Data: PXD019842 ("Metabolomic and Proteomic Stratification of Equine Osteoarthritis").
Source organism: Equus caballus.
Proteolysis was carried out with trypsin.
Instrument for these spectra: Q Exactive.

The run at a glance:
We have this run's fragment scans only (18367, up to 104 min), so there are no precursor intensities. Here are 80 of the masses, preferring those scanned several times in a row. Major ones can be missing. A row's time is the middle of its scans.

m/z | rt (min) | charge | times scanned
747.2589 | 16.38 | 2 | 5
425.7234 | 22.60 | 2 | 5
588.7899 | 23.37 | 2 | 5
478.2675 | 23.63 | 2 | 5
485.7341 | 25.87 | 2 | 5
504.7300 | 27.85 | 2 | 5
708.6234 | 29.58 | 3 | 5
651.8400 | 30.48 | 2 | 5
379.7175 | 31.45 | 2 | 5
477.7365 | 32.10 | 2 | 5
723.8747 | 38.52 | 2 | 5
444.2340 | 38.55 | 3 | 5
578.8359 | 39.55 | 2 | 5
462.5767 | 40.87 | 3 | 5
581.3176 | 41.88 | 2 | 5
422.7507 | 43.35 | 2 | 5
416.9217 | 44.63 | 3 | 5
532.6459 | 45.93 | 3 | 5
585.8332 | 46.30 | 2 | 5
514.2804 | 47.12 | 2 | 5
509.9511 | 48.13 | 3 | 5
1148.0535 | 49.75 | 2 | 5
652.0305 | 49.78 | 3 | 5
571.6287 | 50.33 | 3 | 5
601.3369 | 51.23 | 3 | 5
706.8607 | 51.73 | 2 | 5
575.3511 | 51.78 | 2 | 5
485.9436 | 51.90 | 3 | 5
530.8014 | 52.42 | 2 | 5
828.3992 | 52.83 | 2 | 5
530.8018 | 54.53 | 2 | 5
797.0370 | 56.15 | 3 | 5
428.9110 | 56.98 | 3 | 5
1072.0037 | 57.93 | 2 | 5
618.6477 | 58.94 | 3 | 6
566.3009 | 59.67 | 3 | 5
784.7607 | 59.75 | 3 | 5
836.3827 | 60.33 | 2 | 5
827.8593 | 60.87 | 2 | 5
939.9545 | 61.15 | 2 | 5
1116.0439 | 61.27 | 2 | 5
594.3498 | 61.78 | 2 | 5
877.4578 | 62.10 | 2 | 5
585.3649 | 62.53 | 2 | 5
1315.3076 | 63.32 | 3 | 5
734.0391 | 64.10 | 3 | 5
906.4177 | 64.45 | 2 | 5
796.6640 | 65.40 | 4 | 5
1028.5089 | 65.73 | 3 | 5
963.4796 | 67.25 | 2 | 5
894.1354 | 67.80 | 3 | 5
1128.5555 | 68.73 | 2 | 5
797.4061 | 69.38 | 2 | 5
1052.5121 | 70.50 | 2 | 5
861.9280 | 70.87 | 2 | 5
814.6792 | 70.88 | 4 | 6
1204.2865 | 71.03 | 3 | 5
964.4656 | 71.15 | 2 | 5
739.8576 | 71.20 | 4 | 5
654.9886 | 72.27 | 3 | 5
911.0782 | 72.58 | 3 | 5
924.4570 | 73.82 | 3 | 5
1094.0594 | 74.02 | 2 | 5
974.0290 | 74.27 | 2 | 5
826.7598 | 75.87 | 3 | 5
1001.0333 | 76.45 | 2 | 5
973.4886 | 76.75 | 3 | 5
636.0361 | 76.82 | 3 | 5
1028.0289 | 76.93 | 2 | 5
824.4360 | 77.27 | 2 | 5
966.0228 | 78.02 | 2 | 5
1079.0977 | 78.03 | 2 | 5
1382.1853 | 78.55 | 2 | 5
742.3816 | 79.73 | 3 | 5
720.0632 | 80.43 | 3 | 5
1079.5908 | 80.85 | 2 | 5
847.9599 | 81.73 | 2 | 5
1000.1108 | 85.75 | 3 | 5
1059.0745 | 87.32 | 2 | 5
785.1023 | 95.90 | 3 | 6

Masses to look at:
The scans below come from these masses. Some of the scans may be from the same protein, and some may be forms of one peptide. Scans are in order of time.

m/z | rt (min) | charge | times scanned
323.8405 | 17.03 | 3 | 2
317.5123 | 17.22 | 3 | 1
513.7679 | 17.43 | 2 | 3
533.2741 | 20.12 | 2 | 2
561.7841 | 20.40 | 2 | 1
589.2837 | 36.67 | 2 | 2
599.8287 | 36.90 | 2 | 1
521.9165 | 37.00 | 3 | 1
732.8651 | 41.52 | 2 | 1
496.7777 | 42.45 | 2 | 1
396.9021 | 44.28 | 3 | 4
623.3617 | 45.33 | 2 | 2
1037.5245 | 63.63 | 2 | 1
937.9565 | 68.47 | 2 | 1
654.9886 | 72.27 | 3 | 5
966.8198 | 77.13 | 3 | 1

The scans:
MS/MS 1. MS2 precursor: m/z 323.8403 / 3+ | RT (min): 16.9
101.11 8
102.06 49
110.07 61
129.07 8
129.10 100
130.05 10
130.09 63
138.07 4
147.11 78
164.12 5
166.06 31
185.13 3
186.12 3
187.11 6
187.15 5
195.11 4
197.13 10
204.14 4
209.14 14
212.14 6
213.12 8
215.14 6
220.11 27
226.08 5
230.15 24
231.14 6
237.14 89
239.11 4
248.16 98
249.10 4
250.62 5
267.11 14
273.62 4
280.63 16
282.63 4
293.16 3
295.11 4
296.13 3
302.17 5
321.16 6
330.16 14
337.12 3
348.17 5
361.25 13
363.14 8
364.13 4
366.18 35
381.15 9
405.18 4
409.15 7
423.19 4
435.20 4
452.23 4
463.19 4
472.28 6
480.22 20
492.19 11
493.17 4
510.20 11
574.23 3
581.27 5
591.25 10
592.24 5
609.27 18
Ions assigned: 147.11 -> y_1 +K | 248.16 -> y_2 +T | 361.25 -> y_3 +I | 237.14 -> b_2 +VH | 366.18 -> b_3 +E | 480.22 -> b_4 +N | 609.27 -> b_5 +E | 129.10 -> y_1-18 | 130.09 -> y_1-17 | 230.15 -> y_2-18 | 231.14 -> y_2-17 | 472.28 -> y_4-18 | 348.17 -> b_3-18 | 463.19 -> b_4-17 | 591.25 -> b_5-18 | 592.24 -> b_5-17 | 296.13 -> b_5-18^2 | 209.14 -> a_2 | 452.23 -> a_4 | 581.27 -> a_5 | 187.15 -> internal-IT-28 | 197.13 -> internal-IT-18 | 215.14 -> internal-IT | 239.11 -> internal-HE-28 | 249.10 -> internal-HE-18 | 267.11 -> internal-HE | 363.14 -> internal-HEN-18 | 381.15 -> internal-HEN | 510.20 -> internal-HENE | 101.11 -> immonium K | 102.06 -> immonium E | 110.07 -> immonium H
Top hit: VHENEITK (near certain)
From: Decorin (DCN, O46542)

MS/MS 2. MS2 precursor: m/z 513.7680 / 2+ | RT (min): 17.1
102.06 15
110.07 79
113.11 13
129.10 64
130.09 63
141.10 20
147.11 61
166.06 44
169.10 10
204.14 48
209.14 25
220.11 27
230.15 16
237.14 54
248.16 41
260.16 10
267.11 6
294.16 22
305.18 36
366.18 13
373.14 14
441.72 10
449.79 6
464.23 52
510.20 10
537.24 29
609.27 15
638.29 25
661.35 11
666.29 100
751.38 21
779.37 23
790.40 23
Against scan 1, this peptide measures about 57.02 Da heavier. Shared peaks include scan 1's b_2, b_3, y_1 and y_2. Shifted by that mass: scan 1's b_5 to 666.29.
Ions assigned: 147.11 -> y_1 +K | 248.16 -> y_2 +T | 661.35 -> y_5 +NE[+57.0215]I | 790.40 -> y_6 +E | 464.23 -> y_7^2 +H | 237.14 -> b_2 +VH | 366.18 -> b_3 +E | 666.29 -> b_5 +NE[+57.0215] | 779.37 -> b_6 +I | 129.10 -> y_1-18 | 130.09 -> y_1-17 | 230.15 -> y_2-18 | 209.14 -> a_2 | 638.29 -> a_5 | 751.38 -> a_6 | 267.11 -> internal-HE | 102.06 -> immonium E | 110.07 -> immonium H
Top hit: VHENE[+57.0215]ITK (likely)
From: Decorin (DCN, O46542), if the peptide is right

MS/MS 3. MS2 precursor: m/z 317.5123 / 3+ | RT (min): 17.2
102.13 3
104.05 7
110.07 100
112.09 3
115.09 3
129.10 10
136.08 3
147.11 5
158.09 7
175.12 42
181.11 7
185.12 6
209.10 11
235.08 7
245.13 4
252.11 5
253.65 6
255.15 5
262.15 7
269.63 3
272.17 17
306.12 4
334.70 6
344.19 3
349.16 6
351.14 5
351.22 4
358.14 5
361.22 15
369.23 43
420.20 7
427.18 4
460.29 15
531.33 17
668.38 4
Ions assigned: 175.12 -> y_1 +R | 262.15 -> y_2 +S | 361.22 -> y_3 +V | 460.29 -> y_4 +V | 531.33 -> y_5 +A | 668.38 -> y_6 +H | 334.70 -> y_6^2 | 420.20 -> b_4 | 158.09 -> y_1-17 | 245.13 -> y_2-17 | 344.19 -> y_3-17 | 255.15 -> a_3 | 181.11 -> internal-HA-28 | 209.10 -> internal-HA | 252.11 -> internal-NH | 349.16 -> internal-PNH | 110.07 -> immonium H | 112.09 -> immonium R-17
Top hit: APNHAVVSR (near certain)
From: Serotransferrin (TF, P27425)

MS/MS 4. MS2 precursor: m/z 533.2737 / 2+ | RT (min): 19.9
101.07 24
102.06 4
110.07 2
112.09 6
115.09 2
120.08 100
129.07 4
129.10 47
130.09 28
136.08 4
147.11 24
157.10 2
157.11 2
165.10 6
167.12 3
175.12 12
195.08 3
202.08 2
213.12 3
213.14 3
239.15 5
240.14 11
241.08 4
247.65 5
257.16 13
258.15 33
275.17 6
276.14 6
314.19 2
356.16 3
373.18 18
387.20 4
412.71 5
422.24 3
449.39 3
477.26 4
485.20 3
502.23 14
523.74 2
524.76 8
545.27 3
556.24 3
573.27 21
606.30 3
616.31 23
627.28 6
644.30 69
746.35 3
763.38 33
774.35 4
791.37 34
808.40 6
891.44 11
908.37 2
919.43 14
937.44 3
Ions assigned: 147.11 -> y_1 +K | 275.17 -> y_2 +Q | 422.24 -> y_3 +F | 373.18 -> b_3 +RTD | 502.23 -> b_4 +E | 573.27 -> b_5 +A | 644.30 -> b_6 +A | 791.37 -> b_7 +F | 919.43 -> b_8 +Q | 129.10 -> y_1-18 | 130.09 -> y_1-17 | 257.16 -> y_2-18 | 258.15 -> y_2-17 | 356.16 -> b_3-17 | 485.20 -> b_4-17 | 556.24 -> b_5-17 | 627.28 -> b_6-17 | 774.35 -> b_7-17 | 545.27 -> a_5 | 616.31 -> a_6 | 763.38 -> a_7 | 891.44 -> a_8 | 524.76 -> parent-17^2 | 276.14 -> internal-FQ | 101.07 -> immonium Q | 102.06 -> immonium E | 112.09 -> immonium R-17 | 120.08 -> immonium F
Top hit: RTDEAAFQK (near certain)
From: Protein S100 (S100A4, F6UF75)

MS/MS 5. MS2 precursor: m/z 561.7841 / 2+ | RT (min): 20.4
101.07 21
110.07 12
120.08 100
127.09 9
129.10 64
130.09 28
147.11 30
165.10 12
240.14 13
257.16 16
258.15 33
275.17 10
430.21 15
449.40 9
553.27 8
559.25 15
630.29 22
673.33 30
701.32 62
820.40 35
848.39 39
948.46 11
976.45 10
Against scan 4, this peptide measures about 57.02 Da heavier. Recurring here: that scan's y_1 and y_2. Shifted by that mass: that scan's b_3 to 430.21, b_4 to 559.25, b_5 to 630.29, b_6 to 701.32, b_7 to 848.39.
Ions assigned: 147.11 -> y_1 +K | 275.17 -> y_2 +Q | 430.21 -> b_3 +[+57.0215]-RTD | 559.25 -> b_4 +E | 630.29 -> b_5 +A | 701.32 -> b_6 +A | 848.39 -> b_7 +F | 976.45 -> b_8 +Q | 129.10 -> y_1-18 | 130.09 -> y_1-17 | 257.16 -> y_2-18 | 258.15 -> y_2-17 | 673.33 -> a_6 | 820.40 -> a_7 | 948.46 -> a_8 | 553.27 -> parent-17^2 | 101.07 -> immonium Q | 120.08 -> immonium F
Top hit: [+57.0215]-RTDEAAFQK (toss-up) or RTD[+57.0215]EAAFQK (long shot)
Same sequence; the site is what is uncertain.
From: Protein S100 (S100A4, F6UF75), if the peptide is right

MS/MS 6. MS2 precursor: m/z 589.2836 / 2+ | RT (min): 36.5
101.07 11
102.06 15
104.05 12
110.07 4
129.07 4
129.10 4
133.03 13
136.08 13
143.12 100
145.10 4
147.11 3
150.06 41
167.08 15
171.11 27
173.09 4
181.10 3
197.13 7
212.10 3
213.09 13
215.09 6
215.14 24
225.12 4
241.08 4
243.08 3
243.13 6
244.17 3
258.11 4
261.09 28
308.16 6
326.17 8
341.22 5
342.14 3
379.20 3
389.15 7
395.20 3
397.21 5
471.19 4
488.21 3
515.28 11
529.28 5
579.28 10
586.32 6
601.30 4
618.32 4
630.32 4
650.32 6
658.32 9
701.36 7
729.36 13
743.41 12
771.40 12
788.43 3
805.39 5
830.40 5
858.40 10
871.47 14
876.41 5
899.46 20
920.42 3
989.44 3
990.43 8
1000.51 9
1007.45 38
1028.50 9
Ions assigned: 150.06 -> y_1 +M | 805.39 -> y_6 | 920.42 -> y_7 +D | 1007.45 -> y_8 +S | 171.11 -> b_2 +AV | 529.28 -> b_5 +SDR | 658.32 -> b_6 +E | 771.40 -> b_7 +L | 899.46 -> b_8 +Q | 1028.50 -> b_9 +E | 261.09 -> y_2-18 | 389.15 -> y_3-18 | 989.44 -> y_8-18 | 990.43 -> y_8-17 | 143.12 -> a_2 | 630.32 -> a_6 | 743.41 -> a_7 | 871.47 -> a_8 | 1000.51 -> a_9 | 215.14 -> internal-EL-28 | 225.12 -> internal-EL-18 | 243.13 -> internal-EL | 258.11 -> internal-QE | 488.21 -> internal-SDRE | 101.07 -> immonium Q | 102.06 -> immonium E | 104.05 -> immonium M
Top hit: AVSDRELQEM (near certain)
From: Clusterin (CLU, Q29482)

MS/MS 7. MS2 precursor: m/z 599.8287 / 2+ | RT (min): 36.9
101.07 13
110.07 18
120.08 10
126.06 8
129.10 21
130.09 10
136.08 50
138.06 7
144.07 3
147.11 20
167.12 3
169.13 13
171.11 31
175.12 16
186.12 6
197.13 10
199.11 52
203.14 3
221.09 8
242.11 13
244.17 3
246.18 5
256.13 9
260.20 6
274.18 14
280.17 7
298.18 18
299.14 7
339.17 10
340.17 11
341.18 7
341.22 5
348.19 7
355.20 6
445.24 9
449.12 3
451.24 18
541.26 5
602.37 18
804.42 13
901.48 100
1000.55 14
Ions assigned: 175.12 -> y_1 +R | 602.37 -> y_5 | 804.42 -> y_7 +SD | 901.48 -> y_8 +P | 451.24 -> y_8^2 | 1000.55 -> y_9 +V | 199.11 -> b_2 +TP | 298.18 -> b_3 +V | 280.17 -> b_3-18 | 171.11 -> a_2 | 169.13 -> internal-PV-28 | 197.13 -> internal-PV | 341.22 -> internal-IQV | 541.26 -> internal-PSDIQ | 101.07 -> immonium Q
Top hit: TPVPSDIQVSR (near certain)
From: C-1-tetrahydrofolate synthase, cytoplasmic (MTHFD1, A0A9L0SVF2)

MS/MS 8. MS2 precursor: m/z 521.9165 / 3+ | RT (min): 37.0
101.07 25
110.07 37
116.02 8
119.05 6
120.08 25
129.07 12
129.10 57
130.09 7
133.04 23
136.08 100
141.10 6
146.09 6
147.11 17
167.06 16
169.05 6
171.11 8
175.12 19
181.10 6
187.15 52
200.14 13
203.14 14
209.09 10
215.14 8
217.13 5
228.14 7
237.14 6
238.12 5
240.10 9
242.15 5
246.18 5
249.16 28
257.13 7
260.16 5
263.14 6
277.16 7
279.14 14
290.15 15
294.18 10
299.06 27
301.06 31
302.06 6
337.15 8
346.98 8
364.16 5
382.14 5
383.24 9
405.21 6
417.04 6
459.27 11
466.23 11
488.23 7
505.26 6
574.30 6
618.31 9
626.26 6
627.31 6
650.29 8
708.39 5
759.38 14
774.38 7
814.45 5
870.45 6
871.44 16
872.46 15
Ions assigned: none made
Top hit: not identified

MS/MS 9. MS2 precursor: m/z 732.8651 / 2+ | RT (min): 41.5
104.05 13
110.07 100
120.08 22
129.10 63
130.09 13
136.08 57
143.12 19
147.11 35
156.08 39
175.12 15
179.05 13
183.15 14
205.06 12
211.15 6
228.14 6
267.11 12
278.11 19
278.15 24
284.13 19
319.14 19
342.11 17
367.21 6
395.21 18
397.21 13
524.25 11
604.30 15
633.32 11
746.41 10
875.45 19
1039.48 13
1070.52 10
Ions assigned: none made
Top hit: unknown

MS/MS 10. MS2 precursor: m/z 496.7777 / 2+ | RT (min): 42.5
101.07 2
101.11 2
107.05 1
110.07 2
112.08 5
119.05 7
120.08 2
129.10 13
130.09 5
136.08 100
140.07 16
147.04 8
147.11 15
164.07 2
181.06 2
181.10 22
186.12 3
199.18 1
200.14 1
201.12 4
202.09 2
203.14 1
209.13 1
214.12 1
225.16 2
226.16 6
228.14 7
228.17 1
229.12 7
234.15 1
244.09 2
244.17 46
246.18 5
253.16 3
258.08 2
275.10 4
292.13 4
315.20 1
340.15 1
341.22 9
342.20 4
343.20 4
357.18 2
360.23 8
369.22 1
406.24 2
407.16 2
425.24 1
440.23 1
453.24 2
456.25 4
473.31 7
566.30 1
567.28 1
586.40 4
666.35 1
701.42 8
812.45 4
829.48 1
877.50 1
Ions assigned: 147.11 -> y_1 +K | 246.18 -> y_2 +V | 360.23 -> y_3 +N | 473.31 -> y_4 +L | 586.40 -> y_5 +L | 701.42 -> y_6 +D | 829.48 -> y_7 +Q | 292.13 -> b_2 +YQ | 407.16 -> b_3 +D | 129.10 -> y_1-18 | 130.09 -> y_1-17 | 228.17 -> y_2-18 | 343.20 -> y_3-17 | 812.45 -> y_7-17 | 406.24 -> y_7-18^2 | 275.10 -> b_2-17 | 186.12 -> internal-NV-28 | 200.14 -> internal-LN-28 | 201.12 -> internal-DL-28 | 214.12 -> internal-NV | 228.14 -> internal-LN | 229.12 -> internal-DL | 244.09 -> internal-QD | 341.22 -> internal-LLN | 342.20 -> internal-DLL | 357.18 -> internal-QDL | 456.25 -> internal-DLLN | 101.07 -> immonium Q | 101.11 -> immonium K | 136.08 -> immonium Y
Top hit: YQDLLNVK (near certain)
From: Vimentin (VIM, F7B5C4)

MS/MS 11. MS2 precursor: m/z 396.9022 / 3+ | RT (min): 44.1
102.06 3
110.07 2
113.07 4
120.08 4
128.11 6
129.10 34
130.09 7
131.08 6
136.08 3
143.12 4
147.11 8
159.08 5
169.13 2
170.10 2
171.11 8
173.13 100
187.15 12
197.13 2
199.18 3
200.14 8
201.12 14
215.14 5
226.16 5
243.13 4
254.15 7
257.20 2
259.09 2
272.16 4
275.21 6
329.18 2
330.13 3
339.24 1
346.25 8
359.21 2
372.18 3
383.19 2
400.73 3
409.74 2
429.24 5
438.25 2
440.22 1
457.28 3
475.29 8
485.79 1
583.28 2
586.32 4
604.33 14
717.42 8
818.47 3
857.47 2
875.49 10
Ions assigned: 147.11 -> y_1 +K | 275.21 -> y_2 +K | 346.25 -> y_3 +A | 475.29 -> y_4 +E | 604.33 -> y_5 +E | 717.42 -> y_6 +L | 359.21 -> y_6^2 | 818.47 -> y_7 +T | 409.74 -> y_7^2 | 875.49 -> y_8 +G | 438.25 -> y_8^2 | 201.12 -> b_2 +SL | 129.10 -> y_1-18 | 130.09 -> y_1-17 | 257.20 -> y_2-18 | 457.28 -> y_4-18 | 586.32 -> y_5-18 | 400.73 -> y_7-18^2 | 857.47 -> y_8-18 | 429.24 -> y_8-18^2 | 485.79 -> y_9-18^2 | 173.13 -> a_2 | 131.08 -> internal-GT-28 | 143.12 -> internal-LG-28 | 159.08 -> internal-GT | 171.11 -> internal-LG | 187.15 -> internal-TL-28 | 197.13 -> internal-TL-18 | 200.14 -> internal-AK | 215.14 -> internal-TL | 243.13 -> internal-LE | 254.15 -> internal-LGT-18 | 259.09 -> internal-EE | 272.16 -> internal-LGT | 329.18 -> internal-EAK | 330.13 -> internal-EEA | 372.18 -> internal-LEE | 102.06 -> immonium E
Top hit: SLLGTLEEAKK (near certain)
From: Clusterin (CLU, Q29482)

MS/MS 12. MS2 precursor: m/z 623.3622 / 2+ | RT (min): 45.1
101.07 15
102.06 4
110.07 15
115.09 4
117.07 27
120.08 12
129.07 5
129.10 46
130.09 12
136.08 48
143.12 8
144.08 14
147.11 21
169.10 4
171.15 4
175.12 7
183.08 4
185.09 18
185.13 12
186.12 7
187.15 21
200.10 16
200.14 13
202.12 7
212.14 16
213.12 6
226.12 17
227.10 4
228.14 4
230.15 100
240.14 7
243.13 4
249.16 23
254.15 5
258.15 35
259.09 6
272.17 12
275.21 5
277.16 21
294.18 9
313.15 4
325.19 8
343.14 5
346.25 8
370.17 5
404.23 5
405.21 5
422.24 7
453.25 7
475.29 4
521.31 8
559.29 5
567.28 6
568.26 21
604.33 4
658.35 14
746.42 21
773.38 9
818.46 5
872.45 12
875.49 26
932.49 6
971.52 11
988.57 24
Against scan 11, the neutral mass is about 57.03 Da heavier. Shared peaks include that scan's y_1, y_2, y_3, y_4, y_5, y_7 and y_8. Shifted by that mass: that scan's b_2 to 258.15.
Ions assigned: 147.11 -> y_1 +K | 275.21 -> y_2 +K | 346.25 -> y_3 +A | 475.29 -> y_4 +E | 604.33 -> y_5 +E | 818.46 -> y_7 +TL | 875.49 -> y_8 +G | 988.57 -> y_9 +L | 258.15 -> b_2 +[+57.0215]-SL | 971.52 -> b_9 | 129.10 -> y_1-18 | 130.09 -> y_1-17 | 240.14 -> b_2-18 | 117.07 -> a_1 | 230.15 -> a_2 | 102.06 -> immonium E
Top hit: [+57.0215]-SLLGTLEEAKK (likely)
From: Clusterin (CLU, Q29482), if the peptide is right

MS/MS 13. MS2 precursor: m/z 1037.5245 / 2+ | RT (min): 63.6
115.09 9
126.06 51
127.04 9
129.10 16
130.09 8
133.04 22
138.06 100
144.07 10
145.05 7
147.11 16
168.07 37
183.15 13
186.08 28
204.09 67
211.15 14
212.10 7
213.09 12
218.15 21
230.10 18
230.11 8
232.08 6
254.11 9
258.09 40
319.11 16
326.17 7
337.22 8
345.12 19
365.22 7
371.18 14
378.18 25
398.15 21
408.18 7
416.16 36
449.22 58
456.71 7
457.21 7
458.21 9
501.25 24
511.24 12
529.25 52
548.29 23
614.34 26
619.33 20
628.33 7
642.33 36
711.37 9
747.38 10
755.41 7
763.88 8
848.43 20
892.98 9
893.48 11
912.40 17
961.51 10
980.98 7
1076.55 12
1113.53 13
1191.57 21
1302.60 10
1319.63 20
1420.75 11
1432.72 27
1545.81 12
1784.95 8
Ions assigned: 147.11 -> y_1 +K | 218.15 -> y_2 +A | 378.18 -> y_3 +C[+57.0215] | 449.22 -> y_4 +A | 548.29 -> y_5 +V | 619.33 -> y_6 +A | 747.38 -> y_7 +Q | 848.43 -> y_8 +T | 961.51 -> y_9 +I | 1076.55 -> y_10 +D | 1191.57 -> y_11 +D | 1319.63 -> y_12 +Q | 1432.72 -> y_13 +L | 1545.81 -> y_14 +L | 980.98 -> y_18^2 | 211.15 -> b_2 +IP | 371.18 -> b_3 +C[+57.0215] | 458.21 -> b_4 +S | 529.25 -> b_5 +A | 642.33 -> b_6 +L | 755.41 -> b_7 +L | 1113.53 -> b_10 +QDD | 129.10 -> y_1-18 | 130.09 -> y_1-17 | 1302.60 -> y_12-17 | 511.24 -> b_5-18 | 183.15 -> a_2 | 501.25 -> a_5 | 614.34 -> a_6 | 212.10 -> internal-TQ-18 | 230.10 -> internal-PC[+57.0215]-28 | 230.11 -> internal-TQ | 232.08 -> internal-AC[+57.0215] | 258.09 -> internal-PC[+57.0215] | 319.11 -> internal-C[+57.0215]SA | 345.12 -> internal-PC[+57.0215]S | 416.16 -> internal-PC[+57.0215]SA | 133.04 -> immonium C(cam)
Top hit: IPC[+57.0215]SALLQDDITQAVAC[+57.0215]AK (near certain)
From: lysozyme (LYZ, F7CU94)

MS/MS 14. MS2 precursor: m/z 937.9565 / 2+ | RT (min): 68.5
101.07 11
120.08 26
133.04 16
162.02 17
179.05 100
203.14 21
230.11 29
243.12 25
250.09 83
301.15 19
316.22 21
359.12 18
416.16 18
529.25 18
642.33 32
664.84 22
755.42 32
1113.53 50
Compared with scan 13, this peptide measures about 199.14 Da lighter. The peaks in common include scan 13's b_5, b_6, b_7 and b_10. Moved by the same mass: that scan's y_3 to 179.05 (y_1 here), y_4 to 250.09 (y_2 here).
Ions assigned: 179.05 -> y_1 +C[+57.0215] | 250.09 -> y_2 +A | 529.25 -> b_5 | 642.33 -> b_6 +L | 755.42 -> b_7 +L | 1113.53 -> b_10 +QDD | 230.11 -> internal-TQ | 301.15 -> internal-TQA | 359.12 -> internal-QDD | 416.16 -> internal-PC[+57.0215]SA | 101.07 -> immonium Q | 133.04 -> immonium C(cam)
Top hit: IPC[+57.0215]SALLQDDITQAVAC[+57.0215] (very likely)
From: lysozyme (LYZ, F7CU94)

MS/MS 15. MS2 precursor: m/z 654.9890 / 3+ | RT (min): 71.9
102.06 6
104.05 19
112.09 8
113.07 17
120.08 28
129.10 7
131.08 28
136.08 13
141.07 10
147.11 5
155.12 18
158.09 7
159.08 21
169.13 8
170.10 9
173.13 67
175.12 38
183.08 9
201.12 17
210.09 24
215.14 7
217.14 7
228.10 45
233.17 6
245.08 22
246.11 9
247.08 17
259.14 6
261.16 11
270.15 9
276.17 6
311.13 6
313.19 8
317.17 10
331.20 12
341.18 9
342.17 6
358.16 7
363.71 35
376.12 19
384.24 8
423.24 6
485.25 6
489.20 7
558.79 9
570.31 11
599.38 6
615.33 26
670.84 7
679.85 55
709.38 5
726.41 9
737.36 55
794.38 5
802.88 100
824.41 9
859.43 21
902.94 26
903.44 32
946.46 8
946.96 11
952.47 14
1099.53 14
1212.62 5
Ions assigned: 175.12 -> y_1 +R | 276.17 -> y_2 +T | 423.24 -> y_3 +F | 570.31 -> y_4 +F | 726.41 -> y_5 +R | 363.71 -> y_5^2 | 485.25 -> y_7^2 +QD | 558.79 -> y_8^2 +F | 615.33 -> y_9^2 +L | 679.85 -> y_10^2 +E | 737.36 -> y_11^2 +D | 802.88 -> y_12^2 +M | 859.43 -> y_13^2 +I | 902.94 -> y_14^2 +S | 946.46 -> y_15^2 +S | 159.08 -> b_2 +AS | 246.11 -> b_3 +S | 158.09 -> y_1-17 | 259.14 -> y_2-17 | 709.38 -> y_5-17 | 824.41 -> y_6-17 | 952.47 -> y_7-17 | 1099.53 -> y_8-17 | 1212.62 -> y_9-17 | 670.84 -> y_10-18^2 | 794.38 -> y_12-17^2 | 141.07 -> b_2-18 | 228.10 -> b_3-18 | 341.18 -> b_4-18 | 131.08 -> a_2 | 173.13 -> internal-SI-28 | 201.12 -> internal-SI | 233.17 -> internal-LF-28 | 245.08 -> internal-DE | 247.08 -> internal-MD | 261.16 -> internal-LF | 358.16 -> internal-DEL | 376.12 -> internal-MDE | 489.20 -> internal-IMDE | 102.06 -> immonium E | 104.05 -> immonium M | 112.09 -> immonium R-17 | 120.08 -> immonium F | 903.44 -> y_14^2 M+1 | 946.96 -> y_15^2 M+1
Top hit: ASSIMDELFQDRFFTR (near certain)
From: Clusterin (CLU, Q29482)

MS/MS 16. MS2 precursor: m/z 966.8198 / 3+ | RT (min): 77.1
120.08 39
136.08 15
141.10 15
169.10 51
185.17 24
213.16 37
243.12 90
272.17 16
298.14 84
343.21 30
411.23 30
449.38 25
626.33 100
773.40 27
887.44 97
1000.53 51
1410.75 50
Ions assigned: 272.17 -> y_2 +PR | 343.21 -> y_3 +A | 626.33 -> y_6 +PGE | 773.40 -> y_7 +F | 887.44 -> y_8 +N | 1000.53 -> y_9 +I | 1410.75 -> y_13 | 213.16 -> b_2 +VL | 185.17 -> a_2 | 141.10 -> internal-PA-28 | 169.10 -> internal-PA | 298.14 -> internal-PAE | 411.23 -> internal-PAEL | 120.08 -> immonium F
Top hit: VLETQDLDGDGLMTPAELINFPGEAPR (very likely)
From: Cell growth regulator with EF hand domain protein 1 (CGREF1, F6RYJ8)

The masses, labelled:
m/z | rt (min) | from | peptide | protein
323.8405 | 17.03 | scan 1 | VHENEITK | DCN
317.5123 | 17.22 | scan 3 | APNHAVVSR | TF
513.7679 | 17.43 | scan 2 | VHENE[+57.0215]ITK (uncertain) | DCN, if the peptide is right
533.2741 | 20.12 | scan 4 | RTDEAAFQK | S100A4
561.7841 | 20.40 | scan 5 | [+57.0215]-RTDEAAFQK (uncertain) | S100A4, if the peptide is right
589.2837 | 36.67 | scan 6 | AVSDRELQEM | CLU
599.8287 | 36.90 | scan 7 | TPVPSDIQVSR | MTHFD1
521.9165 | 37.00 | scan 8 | unassigned | -
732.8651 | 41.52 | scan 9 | unassigned | -
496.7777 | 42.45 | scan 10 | YQDLLNVK | VIM
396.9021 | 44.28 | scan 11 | SLLGTLEEAKK | CLU
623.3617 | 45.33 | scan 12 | [+57.0215]-SLLGTLEEAKK (uncertain) | CLU, if the peptide is right
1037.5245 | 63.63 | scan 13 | IPC[+57.0215]SALLQDDITQAVAC[+57.0215]AK | LYZ
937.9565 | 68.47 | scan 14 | IPC[+57.0215]SALLQDDITQAVAC[+57.0215] | LYZ
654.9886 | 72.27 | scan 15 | ASSIMDELFQDRFFTR | CLU
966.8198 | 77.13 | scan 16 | VLETQDLDGDGLMTPAELINFPGEAPR | CGREF1

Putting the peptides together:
- Scans 6, 11 and 15: 3 peptides of Clusterin (CLU, Q29482). These scans cover residues 24-33, 68-78 and 182-197 of its 449 residues. Scan 12 may belong here too.
- Scans 13 and 14: 2 peptides of lysozyme (LYZ, F7CU94). These scans cover residues 97-115 of its 148 residues.